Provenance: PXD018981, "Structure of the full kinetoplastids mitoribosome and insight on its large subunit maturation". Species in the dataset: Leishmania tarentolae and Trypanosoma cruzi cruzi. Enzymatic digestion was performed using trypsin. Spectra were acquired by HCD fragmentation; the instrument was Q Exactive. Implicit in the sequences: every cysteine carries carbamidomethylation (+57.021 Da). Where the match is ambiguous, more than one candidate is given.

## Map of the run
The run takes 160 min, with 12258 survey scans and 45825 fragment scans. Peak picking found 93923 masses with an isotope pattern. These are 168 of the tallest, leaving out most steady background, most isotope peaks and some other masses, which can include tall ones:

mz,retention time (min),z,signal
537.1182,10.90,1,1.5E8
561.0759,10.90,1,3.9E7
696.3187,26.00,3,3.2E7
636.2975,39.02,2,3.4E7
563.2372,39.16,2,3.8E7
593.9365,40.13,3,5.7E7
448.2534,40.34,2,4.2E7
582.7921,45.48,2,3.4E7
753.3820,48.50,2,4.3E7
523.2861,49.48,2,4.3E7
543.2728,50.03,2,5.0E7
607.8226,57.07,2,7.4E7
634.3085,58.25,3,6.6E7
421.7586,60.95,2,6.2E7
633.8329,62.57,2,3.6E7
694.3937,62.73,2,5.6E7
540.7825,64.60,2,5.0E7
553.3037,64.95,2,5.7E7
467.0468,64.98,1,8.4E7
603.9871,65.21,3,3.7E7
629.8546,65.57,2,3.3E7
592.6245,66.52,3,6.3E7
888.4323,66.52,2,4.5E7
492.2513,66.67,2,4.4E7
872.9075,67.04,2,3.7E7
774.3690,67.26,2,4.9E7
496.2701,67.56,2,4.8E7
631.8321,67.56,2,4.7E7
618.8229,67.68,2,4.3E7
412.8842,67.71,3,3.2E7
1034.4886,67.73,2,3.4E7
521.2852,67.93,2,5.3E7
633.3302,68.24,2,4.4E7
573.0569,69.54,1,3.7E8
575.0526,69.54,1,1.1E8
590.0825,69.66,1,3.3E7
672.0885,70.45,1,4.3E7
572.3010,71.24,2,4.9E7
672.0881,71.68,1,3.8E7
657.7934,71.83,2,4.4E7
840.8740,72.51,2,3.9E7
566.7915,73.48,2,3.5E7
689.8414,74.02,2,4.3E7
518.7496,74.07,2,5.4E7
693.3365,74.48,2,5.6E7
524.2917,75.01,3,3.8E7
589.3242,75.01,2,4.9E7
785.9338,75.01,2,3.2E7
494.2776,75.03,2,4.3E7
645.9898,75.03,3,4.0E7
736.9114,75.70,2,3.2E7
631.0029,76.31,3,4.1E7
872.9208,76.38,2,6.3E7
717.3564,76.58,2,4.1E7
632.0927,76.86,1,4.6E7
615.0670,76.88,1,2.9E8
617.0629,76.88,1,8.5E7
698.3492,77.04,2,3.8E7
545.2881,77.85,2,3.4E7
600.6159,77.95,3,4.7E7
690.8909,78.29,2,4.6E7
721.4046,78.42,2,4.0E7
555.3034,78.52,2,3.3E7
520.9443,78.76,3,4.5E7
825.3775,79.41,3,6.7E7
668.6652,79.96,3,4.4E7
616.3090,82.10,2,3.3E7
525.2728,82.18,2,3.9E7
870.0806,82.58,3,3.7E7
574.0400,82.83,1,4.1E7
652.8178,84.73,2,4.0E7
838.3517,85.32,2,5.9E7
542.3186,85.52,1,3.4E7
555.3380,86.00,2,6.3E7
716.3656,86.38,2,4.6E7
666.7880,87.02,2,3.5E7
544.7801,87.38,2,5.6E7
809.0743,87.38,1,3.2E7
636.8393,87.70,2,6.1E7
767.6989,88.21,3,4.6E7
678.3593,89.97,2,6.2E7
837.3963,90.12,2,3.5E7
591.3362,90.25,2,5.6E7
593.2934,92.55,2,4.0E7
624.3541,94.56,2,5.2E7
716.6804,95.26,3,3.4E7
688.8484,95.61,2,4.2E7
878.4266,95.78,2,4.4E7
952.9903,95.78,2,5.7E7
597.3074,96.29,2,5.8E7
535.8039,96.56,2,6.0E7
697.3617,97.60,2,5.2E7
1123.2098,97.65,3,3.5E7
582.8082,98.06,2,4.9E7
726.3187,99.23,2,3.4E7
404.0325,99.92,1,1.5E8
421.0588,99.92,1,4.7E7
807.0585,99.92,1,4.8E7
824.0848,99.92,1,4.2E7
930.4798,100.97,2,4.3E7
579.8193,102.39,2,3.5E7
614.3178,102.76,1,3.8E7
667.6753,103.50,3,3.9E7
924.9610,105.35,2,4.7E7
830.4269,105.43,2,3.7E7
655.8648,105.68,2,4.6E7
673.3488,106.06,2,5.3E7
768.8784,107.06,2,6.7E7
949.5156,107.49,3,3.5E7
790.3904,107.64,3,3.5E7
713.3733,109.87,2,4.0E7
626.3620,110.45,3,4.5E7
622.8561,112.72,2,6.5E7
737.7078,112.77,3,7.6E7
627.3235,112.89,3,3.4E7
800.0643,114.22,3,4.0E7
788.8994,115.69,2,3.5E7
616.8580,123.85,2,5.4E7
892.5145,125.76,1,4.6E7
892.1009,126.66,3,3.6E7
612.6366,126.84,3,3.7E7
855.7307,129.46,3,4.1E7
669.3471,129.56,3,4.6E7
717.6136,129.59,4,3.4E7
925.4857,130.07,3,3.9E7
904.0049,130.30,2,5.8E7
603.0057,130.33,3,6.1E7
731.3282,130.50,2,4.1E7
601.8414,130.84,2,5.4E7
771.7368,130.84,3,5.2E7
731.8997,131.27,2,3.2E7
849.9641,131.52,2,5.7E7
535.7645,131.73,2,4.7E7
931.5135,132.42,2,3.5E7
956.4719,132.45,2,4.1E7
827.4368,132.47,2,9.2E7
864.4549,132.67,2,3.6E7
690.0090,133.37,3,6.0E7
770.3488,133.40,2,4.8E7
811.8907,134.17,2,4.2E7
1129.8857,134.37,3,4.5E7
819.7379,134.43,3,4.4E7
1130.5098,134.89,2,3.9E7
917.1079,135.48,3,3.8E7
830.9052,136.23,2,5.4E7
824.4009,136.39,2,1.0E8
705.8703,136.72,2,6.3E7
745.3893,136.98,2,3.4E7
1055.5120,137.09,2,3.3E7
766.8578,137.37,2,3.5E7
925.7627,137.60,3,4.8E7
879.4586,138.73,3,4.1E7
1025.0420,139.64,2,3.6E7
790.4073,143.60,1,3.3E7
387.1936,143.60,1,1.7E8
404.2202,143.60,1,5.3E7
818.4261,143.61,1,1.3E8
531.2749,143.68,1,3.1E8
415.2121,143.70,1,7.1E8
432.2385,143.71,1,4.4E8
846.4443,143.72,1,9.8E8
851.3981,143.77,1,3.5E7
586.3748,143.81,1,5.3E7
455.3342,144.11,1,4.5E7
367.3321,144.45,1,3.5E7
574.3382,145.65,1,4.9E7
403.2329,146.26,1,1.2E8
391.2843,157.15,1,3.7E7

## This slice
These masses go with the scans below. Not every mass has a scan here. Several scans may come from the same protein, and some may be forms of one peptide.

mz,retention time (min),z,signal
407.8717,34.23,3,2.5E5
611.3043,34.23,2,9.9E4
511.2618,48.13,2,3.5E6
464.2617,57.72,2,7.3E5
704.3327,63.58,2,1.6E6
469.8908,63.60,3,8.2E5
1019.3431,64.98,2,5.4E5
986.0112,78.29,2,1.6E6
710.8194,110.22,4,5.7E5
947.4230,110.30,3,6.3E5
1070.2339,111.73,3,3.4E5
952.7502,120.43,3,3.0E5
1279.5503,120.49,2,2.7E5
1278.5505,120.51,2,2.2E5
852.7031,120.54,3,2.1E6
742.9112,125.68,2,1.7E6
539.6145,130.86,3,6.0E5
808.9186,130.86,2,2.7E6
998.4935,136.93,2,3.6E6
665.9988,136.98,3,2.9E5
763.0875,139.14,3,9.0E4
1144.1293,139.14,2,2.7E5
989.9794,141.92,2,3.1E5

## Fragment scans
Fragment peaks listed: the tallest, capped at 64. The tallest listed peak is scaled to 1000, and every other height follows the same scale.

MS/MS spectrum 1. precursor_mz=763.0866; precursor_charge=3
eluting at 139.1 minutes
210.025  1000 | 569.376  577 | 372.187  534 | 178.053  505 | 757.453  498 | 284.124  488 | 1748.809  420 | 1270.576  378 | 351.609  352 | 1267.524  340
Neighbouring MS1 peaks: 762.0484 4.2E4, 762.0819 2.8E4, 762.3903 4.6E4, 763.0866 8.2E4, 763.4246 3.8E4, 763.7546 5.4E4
Rank 1: GSNIVFFQLPDALQTSPALLR - 60%
Source protein: Small nuclear ribonucleoprotein Sm D3 (LtaPh_3438000, A0A640KTK0), if the peptide is right
Annotated peaks: 569.376 (y5+) | 757.453 (y7+ +TS) | 372.187 (b4+) | 284.124 (PDA internal)

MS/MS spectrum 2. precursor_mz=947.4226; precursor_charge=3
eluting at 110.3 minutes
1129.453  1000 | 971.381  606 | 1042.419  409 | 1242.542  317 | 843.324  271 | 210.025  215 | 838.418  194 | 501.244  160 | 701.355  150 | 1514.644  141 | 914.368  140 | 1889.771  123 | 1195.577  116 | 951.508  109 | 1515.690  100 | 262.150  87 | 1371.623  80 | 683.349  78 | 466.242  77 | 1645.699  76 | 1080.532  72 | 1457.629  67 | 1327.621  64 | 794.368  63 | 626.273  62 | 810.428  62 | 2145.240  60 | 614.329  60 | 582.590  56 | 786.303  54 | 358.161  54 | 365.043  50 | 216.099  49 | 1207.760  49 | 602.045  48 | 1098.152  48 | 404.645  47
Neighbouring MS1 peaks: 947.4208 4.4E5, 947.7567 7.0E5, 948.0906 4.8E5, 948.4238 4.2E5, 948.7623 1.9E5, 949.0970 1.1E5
Rank 1: QRTDLSHIEDMGSQISAGAGCCGFSR - 98%
Source protein: GTP-binding protein, putative (LtaPh_3630600, A0A640KUE4)
Annotated peaks: 262.150 (y2+ +SR) | 466.242 (y4+ +GF) | 626.273 (y5+ +C) | 786.303 (y6+ +C) | 843.324 (y7+ +G) | 914.368 (y8+ +A) | 971.381 (y9+ +G) | 1042.419 (y10+ +A) | 1129.453 (y11+ +S) | 1242.542 (y12+ +I) | 1457.629 (y14+ +SQ) | 1514.644 (y15+ +G) | 1645.699 (y16+ +M) | 1889.771 (y18+ +ED) | 501.244 (b4+) | 614.329 (b5+ +L) | 701.355 (b6+ +S) | 838.418 (b7+ +H) | 951.508 (b8+ +I) | 1080.532 (b9+ +E) | 1195.577 (b10+ +D) | 683.349 (b6-H2O+) | 810.428 (a7+) | 216.099 (SQ internal) | 358.161 (IED internal)

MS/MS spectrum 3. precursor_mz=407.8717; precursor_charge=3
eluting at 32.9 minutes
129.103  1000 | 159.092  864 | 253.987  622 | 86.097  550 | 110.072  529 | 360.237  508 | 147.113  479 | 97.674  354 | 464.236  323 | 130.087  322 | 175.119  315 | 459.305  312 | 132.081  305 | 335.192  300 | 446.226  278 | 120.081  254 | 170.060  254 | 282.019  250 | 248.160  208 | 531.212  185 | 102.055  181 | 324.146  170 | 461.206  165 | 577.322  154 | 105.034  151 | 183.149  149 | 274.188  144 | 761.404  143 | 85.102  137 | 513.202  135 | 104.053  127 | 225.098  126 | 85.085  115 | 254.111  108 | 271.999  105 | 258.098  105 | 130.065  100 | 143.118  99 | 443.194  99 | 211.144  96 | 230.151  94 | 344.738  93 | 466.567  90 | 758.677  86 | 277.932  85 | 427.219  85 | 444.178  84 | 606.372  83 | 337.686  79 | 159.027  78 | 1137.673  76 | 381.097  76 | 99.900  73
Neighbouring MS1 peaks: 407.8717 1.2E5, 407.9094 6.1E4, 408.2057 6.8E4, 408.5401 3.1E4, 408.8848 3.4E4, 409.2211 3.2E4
Rank 1: WHHSPIESTK - 99%
Source protein: GTP-binding protein, putative (LtaPh_3630600, A0A640KUE4)
Annotated peaks: 147.113 (y1+ +K) | 248.160 (y2+ +T) | 335.192 (y3+ +S) | 464.236 (y4+ +E) | 577.322 (y5+ +I) | 337.686 (y6++ +P) | 761.404 (y7+ +S) | 324.146 (b2+ +WH) | 461.206 (b3+ +H) | 129.103 (y1-H2O+) | 130.087 (y1-NH3+) | 230.151 (y2-H2O+) | 446.226 (y4-H2O+) | 443.194 (b3-H2O+) | 427.219 (SPIE internal) | 86.097 (imm(L/I)) | 102.055 (imm(E)) | 110.072 (imm(H)) | 159.092 (imm(W))

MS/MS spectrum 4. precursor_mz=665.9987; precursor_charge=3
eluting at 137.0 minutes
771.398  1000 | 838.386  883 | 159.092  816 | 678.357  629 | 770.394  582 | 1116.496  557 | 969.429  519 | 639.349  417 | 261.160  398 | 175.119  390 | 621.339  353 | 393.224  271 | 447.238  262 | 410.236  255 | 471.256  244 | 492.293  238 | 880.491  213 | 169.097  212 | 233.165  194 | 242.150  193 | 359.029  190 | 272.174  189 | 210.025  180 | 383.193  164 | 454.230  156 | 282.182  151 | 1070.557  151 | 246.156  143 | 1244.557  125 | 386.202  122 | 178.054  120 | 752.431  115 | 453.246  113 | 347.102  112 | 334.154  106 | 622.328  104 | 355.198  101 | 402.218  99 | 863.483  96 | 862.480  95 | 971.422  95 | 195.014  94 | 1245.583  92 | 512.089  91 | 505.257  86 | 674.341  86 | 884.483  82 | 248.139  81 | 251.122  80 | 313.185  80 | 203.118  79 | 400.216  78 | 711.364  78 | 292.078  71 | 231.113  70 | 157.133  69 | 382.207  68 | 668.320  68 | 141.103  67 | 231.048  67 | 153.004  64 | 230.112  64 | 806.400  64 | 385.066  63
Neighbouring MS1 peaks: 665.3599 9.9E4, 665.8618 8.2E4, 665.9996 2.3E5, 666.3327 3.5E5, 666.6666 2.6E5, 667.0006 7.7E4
Rank 1: QTGLAPALQFMCGEVFAR - 99%
Source protein: GTP-binding protein, putative (LtaPh_3630600, A0A640KUE4)
Annotated peaks: 175.119 (y1+ +R) | 246.156 (y2+ +A) | 393.224 (y3+ +F) | 492.293 (y4+ +V) | 621.339 (y5+ +E) | 678.357 (y6+ +G) | 838.386 (y7+ +C) | 969.429 (y8+ +M) | 1116.496 (y9+ +F) | 1244.557 (y10+ +Q) | 230.112 (b2+ +QT) | 400.216 (b4+ +GL) | 471.256 (b5+ +A) | 639.349 (b7+ +PA) | 752.431 (b8+ +L) | 880.491 (b9+ +Q) | 382.207 (b4-H2O+) | 383.193 (b4-NH3+) | 453.246 (b5-H2O+) | 454.230 (b5-NH3+) | 862.480 (b9-H2O+) | 141.103 (AP-CO internal) | 169.097 (AP internal) | 242.150 (LQ internal) | 282.182 (LAP internal) | 292.078 (MC internal) | 313.185 (ALQ internal) | 347.102 (CGE internal) | 863.483 (b9-H2O+ M+1)

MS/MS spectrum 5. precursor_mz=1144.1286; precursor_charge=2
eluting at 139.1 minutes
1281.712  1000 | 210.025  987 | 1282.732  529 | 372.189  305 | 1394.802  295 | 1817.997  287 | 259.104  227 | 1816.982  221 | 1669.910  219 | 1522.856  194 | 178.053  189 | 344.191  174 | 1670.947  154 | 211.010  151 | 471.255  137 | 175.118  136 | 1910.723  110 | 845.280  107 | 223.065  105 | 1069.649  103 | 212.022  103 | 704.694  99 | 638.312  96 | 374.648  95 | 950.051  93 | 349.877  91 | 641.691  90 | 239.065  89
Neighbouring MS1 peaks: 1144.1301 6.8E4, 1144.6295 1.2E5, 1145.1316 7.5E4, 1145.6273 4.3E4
Rank 1: GSNIVFFQLPDALQTSPALLR - 90%
Source protein: Small nuclear ribonucleoprotein Sm D3 (LtaPh_3438000, A0A640KTK0)
Annotated peaks: 175.118 (y1+ +R) | 1069.649 (y10+) | 1281.712 (y12+ +PD) | 1394.802 (y13+ +L) | 1522.856 (y14+ +Q) | 1669.910 (y15+ +F) | 1816.982 (y16+ +F) | 259.104 (b3+ +GSN) | 372.189 (b4+ +I) | 471.255 (b5+ +V) | 344.191 (a4+) | 1817.997 (y16+ M+1)

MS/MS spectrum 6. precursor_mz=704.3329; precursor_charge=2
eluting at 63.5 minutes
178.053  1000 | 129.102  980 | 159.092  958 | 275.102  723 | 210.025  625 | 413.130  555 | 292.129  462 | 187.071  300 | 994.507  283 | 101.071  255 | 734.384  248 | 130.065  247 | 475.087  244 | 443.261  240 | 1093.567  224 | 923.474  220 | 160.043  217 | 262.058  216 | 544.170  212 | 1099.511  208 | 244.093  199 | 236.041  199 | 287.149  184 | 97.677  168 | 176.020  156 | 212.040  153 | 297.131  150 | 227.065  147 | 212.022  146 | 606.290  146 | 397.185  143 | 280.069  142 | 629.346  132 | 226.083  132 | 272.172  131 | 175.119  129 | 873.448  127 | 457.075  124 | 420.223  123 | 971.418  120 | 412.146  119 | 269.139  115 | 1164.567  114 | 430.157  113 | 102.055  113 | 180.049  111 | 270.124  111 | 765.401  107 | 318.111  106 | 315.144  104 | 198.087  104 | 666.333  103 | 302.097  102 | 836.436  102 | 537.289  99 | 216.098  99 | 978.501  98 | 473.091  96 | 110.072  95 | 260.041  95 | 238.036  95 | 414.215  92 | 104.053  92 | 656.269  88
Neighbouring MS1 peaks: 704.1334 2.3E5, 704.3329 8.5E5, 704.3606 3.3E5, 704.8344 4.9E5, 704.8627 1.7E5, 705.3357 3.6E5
Rank 1: QDGEMIKGEKWS - 99%
Source protein: GTP-binding protein, putative (LtaPh_3630600, A0A640KUE4)
Annotated peaks: 292.129 (y2+ +WS) | 420.223 (y3+ +K) | 606.290 (y5+ +GE) | 734.384 (y6+ +K) | 978.501 (y8+ +MI) | 1164.567 (y10+ +GE) | 244.093 (b2+ +QD) | 430.157 (b4+ +GE) | 226.083 (b2-H2O+) | 227.065 (b2-NH3+) | 412.146 (b4-H2O+) | 413.130 (b4-NH3+) | 544.170 (b5-NH3+) | 656.269 (b6-H2O+) | 971.418 (b9-NH3+) | 1099.511 (b10-NH3+) | 101.071 (a1+) | 216.098 (a2+) | 302.097 (DGE internal) | 318.111 (GEM internal) | 443.261 (KGEK internal) | 102.055 (imm(E)) | 104.053 (imm(M)) | 159.092 (imm(W))
Probable co-eluting peptide: QWVASAVEHQPR, 2+, precursor 704.36. Ions: 175.119 (y1+) | 272.172 (y2+) | 315.144 (b2+) | 414.215 (b3+) | 537.289 (y4+) | 666.333 (y5+) | 765.401 (y6+) | 836.436 (y7+) | 923.474 (y8+) | 994.507 (y9+) | 1093.567 (y10+)

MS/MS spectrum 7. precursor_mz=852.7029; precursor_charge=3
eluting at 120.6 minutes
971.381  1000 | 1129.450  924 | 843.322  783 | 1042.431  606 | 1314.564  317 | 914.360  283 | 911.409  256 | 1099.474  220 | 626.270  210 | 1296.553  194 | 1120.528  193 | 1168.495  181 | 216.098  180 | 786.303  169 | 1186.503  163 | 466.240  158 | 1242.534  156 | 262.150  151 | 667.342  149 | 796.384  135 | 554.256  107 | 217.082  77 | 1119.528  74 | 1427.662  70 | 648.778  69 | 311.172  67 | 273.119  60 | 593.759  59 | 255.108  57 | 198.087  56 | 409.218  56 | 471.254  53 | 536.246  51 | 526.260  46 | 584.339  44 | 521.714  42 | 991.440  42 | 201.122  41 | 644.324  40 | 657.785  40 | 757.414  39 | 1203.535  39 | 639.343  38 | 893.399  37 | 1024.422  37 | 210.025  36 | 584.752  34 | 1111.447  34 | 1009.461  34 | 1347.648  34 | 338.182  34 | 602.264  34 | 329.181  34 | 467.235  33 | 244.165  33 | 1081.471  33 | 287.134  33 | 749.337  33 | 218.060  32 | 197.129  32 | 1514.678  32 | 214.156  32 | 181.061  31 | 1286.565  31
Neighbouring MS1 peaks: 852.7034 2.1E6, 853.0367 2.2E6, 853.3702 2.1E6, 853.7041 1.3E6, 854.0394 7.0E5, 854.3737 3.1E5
Compared with scan 2, the neutral mass is about 284.16 Da lighter. Recurring here: that scan's y4+, y5+, y6+, y7+, y8+, y9+, y11+ and y12+. Moved by the same mass: that scan's b4+ to 217.082 (b2+ here), b7+ to 554.256 (b5+ here), b8+ to 667.342 (b6+ here), b9+ to 796.384 (b7+ here), b10+ to 911.409 (b8+ here).
Rank 1: TDLSHIEDMGSQISAGAGCCGFSR - 99%
Source protein: GTP-binding protein, putative (LtaPh_3630600, A0A640KUE4)
Annotated peaks: 262.150 (y2+ +SR) | 409.218 (y3+ +F) | 466.240 (y4+ +G) | 626.270 (y5+ +C) | 786.303 (y6+ +C) | 843.322 (y7+ +G) | 914.360 (y8+ +A) | 971.381 (y9+ +G) | 521.714 (y10++ +A) | 1129.450 (y11+ +S) | 1242.534 (y12+ +I) | 217.082 (b2+ +TD) | 554.256 (b5+ +LSH) | 667.342 (b6+ +I) | 796.384 (b7+ +E) | 911.409 (b8+ +D) | 1099.474 (b10+ +MG) | 1186.503 (b11+ +S) | 593.759 (b11++) | 1314.564 (b12+ +Q) | 657.785 (b12++) | 1514.678 (b14+ +IS) | 1111.447 (y11-H2O+) | 536.246 (b5-H2O+) | 893.399 (b8-H2O+) | 1081.471 (b10-H2O+) | 1168.495 (b11-H2O+) | 584.752 (b11-H2O++) | 1296.553 (b12-H2O+) | 648.778 (b12-H2O++) | 749.337 (b14-NH3++) | 639.343 (a6+) | 1286.565 (a12+) | 198.087 (SQ-H2O internal) | 201.122 (LS internal) | 216.098 (SQ internal) | 218.060 (GC internal) | 255.108 (GSQ-H2O internal) | 273.119 (GSQ internal) | 287.134 (SAGA internal) | 311.172 (SQI-H2O internal) | 329.181 (SQI internal)
Probable co-eluting peptide: LDKNIPWYFSTYR, 2+, precursor 851.93. Ions: 338.182 (y2+) | 471.254 (b4+) | 526.260 (y4+) | 584.339 (b5+) | 1119.528 (y8+)

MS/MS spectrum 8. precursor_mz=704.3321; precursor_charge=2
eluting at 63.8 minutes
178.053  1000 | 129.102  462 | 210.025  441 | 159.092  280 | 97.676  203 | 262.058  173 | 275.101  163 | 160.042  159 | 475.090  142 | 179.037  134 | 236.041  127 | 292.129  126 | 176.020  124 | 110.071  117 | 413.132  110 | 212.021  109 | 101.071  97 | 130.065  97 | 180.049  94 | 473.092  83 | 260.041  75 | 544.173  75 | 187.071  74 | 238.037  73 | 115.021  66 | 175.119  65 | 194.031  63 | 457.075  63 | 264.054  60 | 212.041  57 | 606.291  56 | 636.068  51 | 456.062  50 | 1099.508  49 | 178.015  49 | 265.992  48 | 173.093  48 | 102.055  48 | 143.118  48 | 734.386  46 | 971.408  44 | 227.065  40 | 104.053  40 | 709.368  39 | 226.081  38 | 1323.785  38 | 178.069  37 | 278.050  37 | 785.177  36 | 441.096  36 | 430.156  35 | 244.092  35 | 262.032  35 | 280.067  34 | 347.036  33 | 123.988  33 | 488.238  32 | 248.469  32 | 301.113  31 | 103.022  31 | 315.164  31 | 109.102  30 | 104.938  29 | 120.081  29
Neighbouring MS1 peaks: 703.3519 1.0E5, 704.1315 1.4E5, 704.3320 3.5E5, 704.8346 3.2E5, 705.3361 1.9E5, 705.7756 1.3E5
The same precursor as scan 6 and at about the same time. The peaks in common include scan 6's b2+, b4+, y2+, y5+ and y6+.
Rank 1: QDGEMIKGEKWS - 99%
Source protein: GTP-binding protein, putative (LtaPh_3630600, A0A640KUE4)
Annotated peaks: 292.129 (y2+ +WS) | 606.291 (y5+ +GEK) | 734.386 (y6+ +K) | 244.092 (b2+ +QD) | 301.113 (b3+ +G) | 430.156 (b4+ +E) | 226.081 (b2-H2O+) | 227.065 (b2-NH3+) | 413.132 (b4-NH3+) | 544.173 (b5-NH3+) | 971.408 (b9-NH3+) | 1099.508 (b10-NH3+) | 101.071 (a1+) | 102.055 (imm(E)) | 104.053 (imm(M)) | 159.092 (imm(W))

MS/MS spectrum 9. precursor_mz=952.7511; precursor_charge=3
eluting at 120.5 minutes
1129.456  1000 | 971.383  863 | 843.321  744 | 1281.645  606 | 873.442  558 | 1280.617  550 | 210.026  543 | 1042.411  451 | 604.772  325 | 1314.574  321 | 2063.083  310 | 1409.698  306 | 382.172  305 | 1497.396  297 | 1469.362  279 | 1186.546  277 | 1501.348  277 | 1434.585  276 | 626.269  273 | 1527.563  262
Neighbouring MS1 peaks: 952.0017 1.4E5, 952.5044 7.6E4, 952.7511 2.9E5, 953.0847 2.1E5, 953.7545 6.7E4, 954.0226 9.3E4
Relative to scan 2, this peptide measures about 15.99 Da heavier. Recurring here: scan 2's y5+, y7+, y9+, y10+ and y11+.
Rank 1: QRTDLSHIEDM[Oxidation]GSQISAGAGCCGFSR - 60%
Source protein: GTP-binding protein, putative (LtaPh_3630600, A0A640KUE4), if the peptide is right
Annotated peaks: 626.269 (y5+) | 843.321 (y7+ +GC) | 971.383 (y9+ +GA) | 1042.411 (y10+ +A) | 1129.456 (y11+ +S)

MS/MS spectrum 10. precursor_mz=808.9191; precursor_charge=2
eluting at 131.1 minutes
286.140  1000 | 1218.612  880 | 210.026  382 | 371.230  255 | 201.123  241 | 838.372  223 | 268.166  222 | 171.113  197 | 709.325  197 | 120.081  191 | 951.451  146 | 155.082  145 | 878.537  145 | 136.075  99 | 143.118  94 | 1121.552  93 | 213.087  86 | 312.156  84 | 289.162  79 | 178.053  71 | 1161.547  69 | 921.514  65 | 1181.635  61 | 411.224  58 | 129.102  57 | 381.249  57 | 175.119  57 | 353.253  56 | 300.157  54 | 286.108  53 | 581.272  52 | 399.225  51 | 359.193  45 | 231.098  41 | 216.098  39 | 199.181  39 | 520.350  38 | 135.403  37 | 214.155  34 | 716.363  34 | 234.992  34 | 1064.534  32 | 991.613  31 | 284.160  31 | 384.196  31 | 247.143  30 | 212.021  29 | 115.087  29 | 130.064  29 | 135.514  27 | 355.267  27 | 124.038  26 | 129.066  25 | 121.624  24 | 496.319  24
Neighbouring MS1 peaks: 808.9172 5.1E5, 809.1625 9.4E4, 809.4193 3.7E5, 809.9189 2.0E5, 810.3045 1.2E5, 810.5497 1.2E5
Rank 1: VADIPGLIEGAYENR - 65% or VADLPGLIEGAYENR - 30%
Leucine and isoleucine cannot be told apart here.
Source protein: GTP-binding protein, putative (LtaPh_3630600, A0A640KUE4)
Annotated peaks (best match): 175.119 (y1+ +R) | 289.162 (y2+ +N) | 581.272 (y4+ +YE) | 709.325 (y6+ +GA) | 838.372 (y7+ +E) | 951.451 (y8+ +I) | 1064.534 (y9+ +L) | 1121.552 (y10+ +G) | 1218.612 (y11+ +P) | 171.113 (b2+ +VA) | 286.140 (b3+ +D) | 399.225 (b4+ +I) | 1181.635 (b12-H2O+) | 143.118 (a2+) | 371.230 (a4+) | 129.066 (GA internal) | 155.082 (PG internal) | 268.166 (IPG internal) | 300.157 (ADI internal) | 381.249 (IPGL internal) | 136.075 (imm(Y))

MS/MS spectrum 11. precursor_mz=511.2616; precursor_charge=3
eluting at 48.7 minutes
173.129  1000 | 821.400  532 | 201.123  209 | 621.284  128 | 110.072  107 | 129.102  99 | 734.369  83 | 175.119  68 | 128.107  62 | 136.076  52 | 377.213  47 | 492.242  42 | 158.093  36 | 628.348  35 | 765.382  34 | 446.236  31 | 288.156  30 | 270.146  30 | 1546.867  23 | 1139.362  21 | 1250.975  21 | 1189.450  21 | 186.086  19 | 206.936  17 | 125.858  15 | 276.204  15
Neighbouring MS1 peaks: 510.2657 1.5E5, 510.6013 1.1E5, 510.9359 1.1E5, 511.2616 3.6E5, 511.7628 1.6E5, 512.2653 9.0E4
Rank 1: no peptide assigned
Seems to contain ions of: TVSLEDTTR, 2+, precursor 511.26. Ions: 175.119 (y1+) | 201.123 (b2+) | 288.156 (b3+) | 377.213 (y3+) | 492.242 (y4+) | 621.284 (y5+) | 734.369 (y6+) | 821.400 (y7+)

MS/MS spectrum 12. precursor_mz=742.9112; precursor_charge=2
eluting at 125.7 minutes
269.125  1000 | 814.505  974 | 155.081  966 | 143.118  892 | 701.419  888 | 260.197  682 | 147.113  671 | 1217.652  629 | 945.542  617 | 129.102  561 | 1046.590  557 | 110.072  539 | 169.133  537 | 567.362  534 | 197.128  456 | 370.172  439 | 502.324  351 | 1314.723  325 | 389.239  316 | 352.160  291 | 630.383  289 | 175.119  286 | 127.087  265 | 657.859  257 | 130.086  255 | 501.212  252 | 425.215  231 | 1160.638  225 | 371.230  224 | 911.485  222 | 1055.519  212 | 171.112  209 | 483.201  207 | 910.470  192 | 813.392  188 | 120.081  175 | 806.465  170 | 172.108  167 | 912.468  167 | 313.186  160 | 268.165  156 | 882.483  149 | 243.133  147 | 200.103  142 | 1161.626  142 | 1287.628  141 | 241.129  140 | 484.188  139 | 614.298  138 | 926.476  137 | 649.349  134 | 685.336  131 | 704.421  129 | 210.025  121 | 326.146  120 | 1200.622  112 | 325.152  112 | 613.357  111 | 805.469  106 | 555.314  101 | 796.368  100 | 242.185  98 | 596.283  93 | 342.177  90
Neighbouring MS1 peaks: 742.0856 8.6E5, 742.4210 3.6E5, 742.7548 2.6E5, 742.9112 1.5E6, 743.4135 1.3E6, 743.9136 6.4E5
Rank 1: GLPGNTMLAQIELK - 99%
Source protein: GTP-binding protein, putative (LtaPh_3630600, A0A640KUE4)
Annotated peaks: 147.113 (y1+ +K) | 260.197 (y2+ +L) | 389.239 (y3+ +E) | 502.324 (y4+ +I) | 630.383 (y5+ +Q) | 701.419 (y6+ +A) | 814.505 (y7+ +L) | 945.542 (y8+ +M) | 1046.590 (y9+ +T) | 1160.638 (y10+ +N) | 1217.652 (y11+ +G) | 1314.723 (y12+ +P) | 657.859 (y12++) | 171.112 (b2+ +GL) | 268.165 (b3+ +P) | 129.102 (y1-H2O+) | 130.086 (y1-NH3+) | 242.185 (y2-H2O+) | 371.230 (y3-H2O+) | 613.357 (y5-NH3+) | 1200.622 (y11-NH3+) | 649.349 (y12-NH3++) | 143.118 (a2+) | 127.087 (PG-CO internal) | 155.081 (PG internal) | 172.108 (AQ-CO internal) | 200.103 (AQ internal) | 243.133 (IE internal) | 269.125 (PGN internal) | 313.186 (LAQ internal) | 370.172 (PGNT internal) | 501.212 (PGNTM internal) | 614.298 (PGNTML internal)

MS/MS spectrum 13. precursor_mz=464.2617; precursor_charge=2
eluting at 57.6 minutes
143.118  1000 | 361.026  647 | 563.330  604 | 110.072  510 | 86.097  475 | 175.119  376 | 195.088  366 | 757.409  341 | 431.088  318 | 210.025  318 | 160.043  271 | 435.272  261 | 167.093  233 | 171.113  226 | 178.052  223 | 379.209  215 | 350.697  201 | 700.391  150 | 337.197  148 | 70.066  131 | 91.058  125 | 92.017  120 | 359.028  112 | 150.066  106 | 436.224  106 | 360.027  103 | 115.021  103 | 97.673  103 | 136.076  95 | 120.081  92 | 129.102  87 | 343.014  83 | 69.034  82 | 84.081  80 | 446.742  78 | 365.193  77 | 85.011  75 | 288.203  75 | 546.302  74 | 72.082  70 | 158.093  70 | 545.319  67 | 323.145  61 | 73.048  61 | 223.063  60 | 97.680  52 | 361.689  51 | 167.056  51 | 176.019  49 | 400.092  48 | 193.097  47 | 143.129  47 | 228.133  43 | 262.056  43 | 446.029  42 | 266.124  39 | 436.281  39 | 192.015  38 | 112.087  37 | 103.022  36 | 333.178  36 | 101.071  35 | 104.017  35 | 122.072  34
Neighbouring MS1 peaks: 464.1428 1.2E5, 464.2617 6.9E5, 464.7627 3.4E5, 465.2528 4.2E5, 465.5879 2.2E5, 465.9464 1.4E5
Rank 1: GLGHQFLR - 99%
Source protein: GTP-binding protein, putative (LtaPh_3630600, A0A640KUE4)
Annotated peaks: 175.119 (y1+ +R) | 288.203 (y2+ +L) | 435.272 (y3+ +F) | 563.330 (y4+ +Q) | 700.391 (y5+ +H) | 350.697 (y5++) | 757.409 (y6+ +G) | 379.209 (y6++) | 171.113 (b2+ +GL) | 228.133 (b3+ +G) | 365.193 (b4+ +H) | 158.093 (y1-NH3+) | 545.319 (y4-H2O+) | 546.302 (y4-NH3+) | 143.118 (a2+) | 337.197 (a4+) | 167.093 (GH-CO internal) | 195.088 (GH internal) | 266.124 (HQ internal) | 323.145 (GHQ internal) | 86.097 (imm(L/I)) | 101.071 (imm(Q)) | 110.072 (imm(H)) | 112.087 (imm(R-NH3)) | 120.081 (imm(F))

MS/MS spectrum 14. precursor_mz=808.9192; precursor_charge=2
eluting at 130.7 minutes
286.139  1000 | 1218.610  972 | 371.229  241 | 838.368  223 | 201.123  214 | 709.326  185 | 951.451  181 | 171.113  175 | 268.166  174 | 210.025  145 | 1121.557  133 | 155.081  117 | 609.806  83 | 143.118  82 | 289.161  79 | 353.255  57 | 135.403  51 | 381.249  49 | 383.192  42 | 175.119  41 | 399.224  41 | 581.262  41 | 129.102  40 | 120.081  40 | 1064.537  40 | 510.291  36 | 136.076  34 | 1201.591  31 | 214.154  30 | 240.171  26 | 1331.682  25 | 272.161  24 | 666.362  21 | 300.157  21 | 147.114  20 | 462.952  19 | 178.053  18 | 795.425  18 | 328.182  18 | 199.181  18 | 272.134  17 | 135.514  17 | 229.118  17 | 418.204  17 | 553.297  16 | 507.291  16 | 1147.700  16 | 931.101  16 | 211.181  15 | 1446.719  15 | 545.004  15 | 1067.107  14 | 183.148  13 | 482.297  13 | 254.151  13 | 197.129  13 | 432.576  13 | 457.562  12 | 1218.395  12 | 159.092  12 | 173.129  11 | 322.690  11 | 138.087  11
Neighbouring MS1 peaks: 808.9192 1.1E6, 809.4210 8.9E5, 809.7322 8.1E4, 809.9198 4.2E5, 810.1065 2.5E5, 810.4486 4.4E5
Rank 1: VADIPGLIEGAYENR - 65% or VADLPGLIEGAYENR - 30%
Leucine and isoleucine cannot be told apart here.
Source protein: GTP-binding protein, putative (LtaPh_3630600, A0A640KUE4)
Annotated peaks (best match): 175.119 (y1+ +R) | 289.161 (y2+ +N) | 418.204 (y3+ +E) | 581.262 (y4+ +Y) | 709.326 (y6+ +GA) | 838.368 (y7+ +E) | 951.451 (y8+ +I) | 1064.537 (y9+ +L) | 1121.557 (y10+ +G) | 1218.610 (y11+ +P) | 609.806 (y11++) | 1331.682 (y12+ +I) | 1446.719 (y13+ +D) | 171.113 (b2+ +VA) | 286.139 (b3+ +D) | 399.224 (b4+ +I) | 553.297 (b6+ +PG) | 272.134 (y2-NH3+) | 1201.591 (y11-NH3+) | 143.118 (a2+) | 371.229 (a4+) | 155.081 (PG internal) | 201.123 (DI-CO internal) | 229.118 (DI internal) | 268.166 (IPG internal) | 300.157 (ADI internal) | 381.249 (IPGL internal) | 383.192 (DIPG internal) | 510.291 (PGLIE internal) | 136.076 (imm(Y))

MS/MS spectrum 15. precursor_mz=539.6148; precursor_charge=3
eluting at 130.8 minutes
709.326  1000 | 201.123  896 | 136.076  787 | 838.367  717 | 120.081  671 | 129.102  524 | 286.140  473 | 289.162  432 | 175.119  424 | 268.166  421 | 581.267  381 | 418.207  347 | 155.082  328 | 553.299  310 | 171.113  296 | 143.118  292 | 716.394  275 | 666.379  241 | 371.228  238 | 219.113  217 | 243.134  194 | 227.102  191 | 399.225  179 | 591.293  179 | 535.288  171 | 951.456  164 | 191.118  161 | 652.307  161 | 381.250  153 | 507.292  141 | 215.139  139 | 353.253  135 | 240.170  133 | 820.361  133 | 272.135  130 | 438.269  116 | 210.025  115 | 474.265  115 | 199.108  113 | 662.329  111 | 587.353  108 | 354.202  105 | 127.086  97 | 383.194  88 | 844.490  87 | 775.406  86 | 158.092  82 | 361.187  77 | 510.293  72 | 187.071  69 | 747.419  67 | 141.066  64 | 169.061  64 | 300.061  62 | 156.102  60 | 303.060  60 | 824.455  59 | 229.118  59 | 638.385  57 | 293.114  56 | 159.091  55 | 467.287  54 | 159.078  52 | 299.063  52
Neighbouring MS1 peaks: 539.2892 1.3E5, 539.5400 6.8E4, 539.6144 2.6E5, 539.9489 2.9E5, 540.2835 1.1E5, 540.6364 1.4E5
Rank 1: VADIPGLIEGAYENR - 65% or VADLPGLIEGAYENR - 30%
Leucine and isoleucine cannot be told apart here.
Source protein: GTP-binding protein, putative (LtaPh_3630600, A0A640KUE4)
Annotated peaks (best match): 175.119 (y1+ +R) | 289.162 (y2+ +N) | 418.207 (y3+ +E) | 581.267 (y4+ +Y) | 652.307 (y5+ +A) | 709.326 (y6+ +G) | 838.367 (y7+ +E) | 951.456 (y8+ +I) | 171.113 (b2+ +VA) | 286.140 (b3+ +D) | 399.225 (b4+ +I) | 553.299 (b6+ +PG) | 666.379 (b7+ +L) | 158.092 (y1-NH3+) | 272.135 (y2-NH3+) | 820.361 (y7-H2O+) | 535.288 (b6-H2O+) | 143.118 (a2+) | 371.228 (a4+) | 638.385 (a7+) | 127.086 (PG-CO internal) | 155.082 (PG internal) | 159.078 (AD-CO internal) | 187.071 (AD internal) | 201.123 (DI-CO internal) | 215.139 (IE-CO internal) | 229.118 (DI internal) | 243.134 (IE internal) | 268.166 (IPG internal) | 293.114 (YE internal) | 381.250 (IPGL internal) | 383.194 (DIPG internal) | 510.293 (PGLIE internal) | 136.076 (imm(Y))
Probable co-eluting peptide: RFATDALKELLGER, 3+, precursor 540.30. Ions: 474.265 (y4+) | 587.353 (y5+) | 591.293 (b5+) | 662.329 (b6+) | 716.394 (y6+) | 775.406 (b7+) | 844.490 (y7+)

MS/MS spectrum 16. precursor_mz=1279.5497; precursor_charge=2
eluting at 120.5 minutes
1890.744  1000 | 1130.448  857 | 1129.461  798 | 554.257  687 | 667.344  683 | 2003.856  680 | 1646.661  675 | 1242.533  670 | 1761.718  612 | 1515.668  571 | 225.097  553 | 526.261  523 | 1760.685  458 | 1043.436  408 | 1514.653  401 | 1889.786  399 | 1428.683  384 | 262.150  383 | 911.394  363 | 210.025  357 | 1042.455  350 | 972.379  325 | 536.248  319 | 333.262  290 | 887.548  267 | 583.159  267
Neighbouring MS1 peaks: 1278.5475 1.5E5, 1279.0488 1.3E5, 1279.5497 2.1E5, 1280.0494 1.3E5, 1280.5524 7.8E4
Rank 1: TDLSHIEDMGSQISAGAGCCGFSR via the M+2 peak - 45% or TDLSHIEDMGSQ[Deamidated]ISAGAGCCGFSR via the M+1 peak - 45%
Either deamidation, or the instrument picked a heavier isotope.
Source protein: GTP-binding protein, putative (LtaPh_3630600, A0A640KUE4)
Annotated peaks (best match): 262.150 (y2+ +SR) | 1129.461 (y11+) | 1242.533 (y12+ +I) | 1760.685 (y17+) | 1889.786 (y18+ +E) | 554.257 (b5+) | 667.344 (b6+ +I) | 911.394 (b8+ +ED) | 1042.455 (b9+ +M) | 1514.653 (b14+) | 536.248 (b5-H2O+) | 526.261 (a5+) | 225.097 (SH internal) | 1515.668 (b14+ M+1)

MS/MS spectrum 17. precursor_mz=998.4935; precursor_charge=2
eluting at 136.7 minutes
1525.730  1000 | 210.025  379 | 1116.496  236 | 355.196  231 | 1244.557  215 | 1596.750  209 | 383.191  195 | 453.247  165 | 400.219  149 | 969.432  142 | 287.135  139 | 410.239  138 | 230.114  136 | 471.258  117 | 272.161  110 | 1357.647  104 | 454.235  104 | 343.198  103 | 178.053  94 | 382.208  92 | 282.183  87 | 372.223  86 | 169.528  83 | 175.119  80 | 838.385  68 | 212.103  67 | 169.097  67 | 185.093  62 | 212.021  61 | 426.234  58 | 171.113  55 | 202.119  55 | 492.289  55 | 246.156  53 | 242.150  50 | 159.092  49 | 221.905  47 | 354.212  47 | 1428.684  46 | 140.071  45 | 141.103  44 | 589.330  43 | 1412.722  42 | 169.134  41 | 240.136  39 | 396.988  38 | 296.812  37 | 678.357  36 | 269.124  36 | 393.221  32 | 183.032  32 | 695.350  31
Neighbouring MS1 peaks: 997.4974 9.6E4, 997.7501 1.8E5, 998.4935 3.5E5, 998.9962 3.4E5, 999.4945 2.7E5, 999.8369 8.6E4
The same neutral mass as scan 4, at another charge and at about the same time. The peaks in common include scan 4's y2+, y3+, y4+, y6+, y7+, y8+, y9+ and y10+.
Rank 1: QTGLAPALQFMCGEVFAR - 99%
Source protein: GTP-binding protein, putative (LtaPh_3630600, A0A640KUE4)
Annotated peaks: 175.119 (y1+ +R) | 246.156 (y2+ +A) | 393.221 (y3+ +F) | 492.289 (y4+ +V) | 678.357 (y6+ +GE) | 838.385 (y7+ +C) | 969.432 (y8+ +M) | 1116.496 (y9+ +F) | 1244.557 (y10+ +Q) | 1357.647 (y11+ +L) | 1428.684 (y12+ +A) | 1525.730 (y13+ +P) | 1596.750 (y14+ +A) | 230.114 (b2+ +QT) | 287.135 (b3+ +G) | 400.219 (b4+ +L) | 471.258 (b5+ +A) | 212.103 (b2-H2O+) | 269.124 (b3-H2O+) | 382.208 (b4-H2O+) | 383.191 (b4-NH3+) | 453.247 (b5-H2O+) | 454.235 (b5-NH3+) | 202.119 (a2+) | 372.223 (a4+) | 141.103 (AP-CO internal) | 169.097 (AP internal) | 171.113 (GL internal) | 240.136 (APA internal) | 242.150 (LQ internal) | 272.161 (TGL internal) | 282.183 (LAP internal) | 343.198 (TGLA internal) | 410.239 (PALQ internal)

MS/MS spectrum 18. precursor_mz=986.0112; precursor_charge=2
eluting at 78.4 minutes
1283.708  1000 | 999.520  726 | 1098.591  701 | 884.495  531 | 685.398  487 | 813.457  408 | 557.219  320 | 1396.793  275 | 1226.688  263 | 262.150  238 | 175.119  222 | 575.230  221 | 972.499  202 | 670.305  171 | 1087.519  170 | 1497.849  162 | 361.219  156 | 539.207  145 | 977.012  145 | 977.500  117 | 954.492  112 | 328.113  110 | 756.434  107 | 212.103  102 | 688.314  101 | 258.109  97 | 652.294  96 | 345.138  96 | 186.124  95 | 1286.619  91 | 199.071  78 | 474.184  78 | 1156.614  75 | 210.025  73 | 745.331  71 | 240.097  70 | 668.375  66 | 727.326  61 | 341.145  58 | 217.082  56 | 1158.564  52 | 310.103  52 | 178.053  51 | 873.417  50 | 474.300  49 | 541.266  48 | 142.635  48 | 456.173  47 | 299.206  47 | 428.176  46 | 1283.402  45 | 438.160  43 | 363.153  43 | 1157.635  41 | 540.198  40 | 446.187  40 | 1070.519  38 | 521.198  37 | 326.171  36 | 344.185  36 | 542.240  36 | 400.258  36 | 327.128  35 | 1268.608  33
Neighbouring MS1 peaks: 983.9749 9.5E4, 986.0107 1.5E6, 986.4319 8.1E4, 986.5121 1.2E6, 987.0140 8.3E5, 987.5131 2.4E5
Rank 1: RQTGAAVSIDVEAEVNSPK - 60%
Source protein: G-patch domain-containing protein (C3747_23g98, A0A2V2X6E8, Trypanosoma cruzi), if the peptide is right
Annotated peaks: 972.499 (y9+) | 1087.519 (y10+ +D) | 884.495 (b9+) | 999.520 (b10+ +D) | 1098.591 (b11+ +V) | 954.492 (y9-H2O+) | 977.012 (p-H2O++) | 977.500 (p-NH3++)

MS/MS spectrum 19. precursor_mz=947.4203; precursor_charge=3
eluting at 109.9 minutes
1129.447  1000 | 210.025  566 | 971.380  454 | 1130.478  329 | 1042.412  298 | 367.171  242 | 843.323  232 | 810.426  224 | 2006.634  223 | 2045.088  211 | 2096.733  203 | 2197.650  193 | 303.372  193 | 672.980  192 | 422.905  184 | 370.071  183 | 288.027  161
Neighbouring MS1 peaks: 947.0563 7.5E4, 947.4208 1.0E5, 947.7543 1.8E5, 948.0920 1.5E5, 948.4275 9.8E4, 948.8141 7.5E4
Same precursor as scan 2 and at about the same time. The peaks in common include that scan's y7+, y9+, y10+ and y11+.
Rank 1: QRTDLSHIEDMGSQISAGAGCCGFSR - 60%
Source protein: GTP-binding protein, putative (LtaPh_3630600, A0A640KUE4), if the peptide is right
Annotated peaks: 843.323 (y7+) | 971.380 (y9+ +GA) | 1042.412 (y10+ +A) | 1129.447 (y11+ +S)

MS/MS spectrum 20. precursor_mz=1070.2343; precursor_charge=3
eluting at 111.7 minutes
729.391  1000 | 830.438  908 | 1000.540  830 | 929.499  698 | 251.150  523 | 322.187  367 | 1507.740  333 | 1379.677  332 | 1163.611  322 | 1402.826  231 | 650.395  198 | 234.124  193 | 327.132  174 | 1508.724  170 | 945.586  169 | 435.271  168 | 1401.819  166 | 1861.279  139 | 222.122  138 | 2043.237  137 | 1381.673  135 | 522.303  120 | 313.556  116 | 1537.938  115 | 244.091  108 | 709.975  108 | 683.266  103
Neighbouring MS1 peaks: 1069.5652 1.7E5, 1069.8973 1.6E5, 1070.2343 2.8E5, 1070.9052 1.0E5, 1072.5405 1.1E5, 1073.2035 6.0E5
Rank 1: no confident match

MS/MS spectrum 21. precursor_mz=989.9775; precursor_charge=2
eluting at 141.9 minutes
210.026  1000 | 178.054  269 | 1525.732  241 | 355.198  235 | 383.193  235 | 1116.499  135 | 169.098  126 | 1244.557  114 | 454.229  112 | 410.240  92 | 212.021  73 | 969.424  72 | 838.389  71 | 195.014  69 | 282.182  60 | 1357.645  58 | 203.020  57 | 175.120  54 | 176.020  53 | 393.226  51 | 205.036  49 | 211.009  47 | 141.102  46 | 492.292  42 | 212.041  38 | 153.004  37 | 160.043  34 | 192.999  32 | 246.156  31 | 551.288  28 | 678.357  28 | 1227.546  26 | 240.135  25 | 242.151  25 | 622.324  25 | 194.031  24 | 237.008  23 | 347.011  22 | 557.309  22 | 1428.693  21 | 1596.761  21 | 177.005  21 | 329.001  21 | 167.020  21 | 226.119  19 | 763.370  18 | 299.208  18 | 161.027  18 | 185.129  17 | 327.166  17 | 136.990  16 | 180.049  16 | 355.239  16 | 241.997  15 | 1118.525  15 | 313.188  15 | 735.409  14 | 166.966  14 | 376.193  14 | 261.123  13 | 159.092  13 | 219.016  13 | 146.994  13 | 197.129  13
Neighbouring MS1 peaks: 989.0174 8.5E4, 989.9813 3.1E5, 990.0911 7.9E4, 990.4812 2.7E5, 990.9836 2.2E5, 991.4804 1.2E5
Relative to scan 17, the neutral mass is about 17.03 Da lighter. Shared peaks include that scan's y7+, y8+, y9+, y10+, y11+, y12+, y13+ and y14+. Moved by the same mass: scan 17's b4+ to 383.193, b5+ to 454.229.
Rank 1: [Gln->pyro-Glu]-QTGLAPALQFMCGEVFAR - 99%
Source protein: GTP-binding protein, putative (LtaPh_3630600, A0A640KUE4)
Annotated peaks: 175.120 (y1+ +R) | 246.156 (y2+ +A) | 393.226 (y3+ +F) | 492.292 (y4+ +V) | 678.357 (y6+ +GE) | 838.389 (y7+ +C) | 969.424 (y8+ +M) | 1116.499 (y9+ +F) | 1244.557 (y10+ +Q) | 1357.645 (y11+ +L) | 1428.693 (y12+ +A) | 1525.732 (y13+ +P) | 763.370 (y13++) | 1596.761 (y14+ +A) | 383.193 (b4+) | 454.229 (b5+ +A) | 551.288 (b6+ +P) | 622.324 (b7+ +A) | 735.409 (b8+ +L) | 376.193 (y3-NH3+) | 1227.546 (y10-NH3+) | 355.198 (a4+) | 240.135 (APA internal) | 242.151 (GLA internal) | 282.182 (LAP internal) | 313.188 (ALQ internal) | 410.240 (PALQ internal) | 557.309 (PALQF internal)

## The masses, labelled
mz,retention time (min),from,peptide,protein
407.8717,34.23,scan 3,WHHSPIESTK,"GTP-binding protein, putative (A0A640KUE4)"
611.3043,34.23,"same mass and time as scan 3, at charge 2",WHHSPIESTK,"GTP-binding protein, putative (A0A640KUE4)"
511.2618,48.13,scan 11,unknown,-
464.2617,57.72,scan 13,GLGHQFLR,"GTP-binding protein, putative (A0A640KUE4)"
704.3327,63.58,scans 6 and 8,QDGEMIKGEKWS,"GTP-binding protein, putative (A0A640KUE4)"
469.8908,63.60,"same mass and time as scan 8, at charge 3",QDGEMIKGEKWS,"GTP-binding protein, putative (A0A640KUE4)"
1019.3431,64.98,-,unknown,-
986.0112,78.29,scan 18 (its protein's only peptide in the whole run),RQTGAAVSIDVEAEVNSPK (uncertain),"G-patch domain-containing protein (A0A2V2X6E8), if the peptide is right (rests on one peptide)"
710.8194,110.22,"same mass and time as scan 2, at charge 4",QRTDLSHIEDMGSQISAGAGCCGFSR,"GTP-binding protein, putative (A0A640KUE4)"
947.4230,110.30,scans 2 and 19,QRTDLSHIEDMGSQISAGAGCCGFSR,"GTP-binding protein, putative (A0A640KUE4)"
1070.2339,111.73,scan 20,unknown,-
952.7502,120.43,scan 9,QRTDLSHIEDM[Oxidation]GSQISAGAGCCGFSR (uncertain),"GTP-binding protein, putative (A0A640KUE4), if the peptide is right"
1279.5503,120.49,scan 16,TDLSHIEDMGSQISAGAGCCGFSR via the M+2 peak (uncertain),"GTP-binding protein, putative (A0A640KUE4)"
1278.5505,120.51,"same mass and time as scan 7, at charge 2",TDLSHIEDMGSQISAGAGCCGFSR,"GTP-binding protein, putative (A0A640KUE4)"
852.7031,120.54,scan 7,TDLSHIEDMGSQISAGAGCCGFSR,"GTP-binding protein, putative (A0A640KUE4)"
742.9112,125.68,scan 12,GLPGNTMLAQIELK,"GTP-binding protein, putative (A0A640KUE4)"
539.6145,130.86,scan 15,VADIPGLIEGAYENR (I or L uncertain),"GTP-binding protein, putative (A0A640KUE4)"
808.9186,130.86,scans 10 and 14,VADIPGLIEGAYENR (I or L uncertain),"GTP-binding protein, putative (A0A640KUE4)"
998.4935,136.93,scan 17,QTGLAPALQFMCGEVFAR,"GTP-binding protein, putative (A0A640KUE4)"
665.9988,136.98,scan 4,QTGLAPALQFMCGEVFAR,"GTP-binding protein, putative (A0A640KUE4)"
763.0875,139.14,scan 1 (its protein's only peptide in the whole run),GSNIVFFQLPDALQTSPALLR (uncertain),"Small nuclear ribonucleoprotein Sm D3 (A0A640KTK0), if the peptide is right (rests on one peptide)"
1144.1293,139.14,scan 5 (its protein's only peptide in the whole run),GSNIVFFQLPDALQTSPALLR,Small nuclear ribonucleoprotein Sm D3 (A0A640KTK0) (rests on one peptide)
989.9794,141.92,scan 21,[Gln->pyro-Glu]-QTGLAPALQFMCGEVFAR,"GTP-binding protein, putative (A0A640KUE4)"

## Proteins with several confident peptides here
- Scans 2, 3, 4, 6, 7, 8, 10, 12, 13, 14, 15, 16, 17 and 21: 8 peptides of GTP-binding protein, putative (LtaPh_3630600, A0A640KUE4). These scans cover residues 64-89, 147-170, 224-246, 352-369 and 476-487 of its 487 residues. Scans 9 and 19 may belong here too.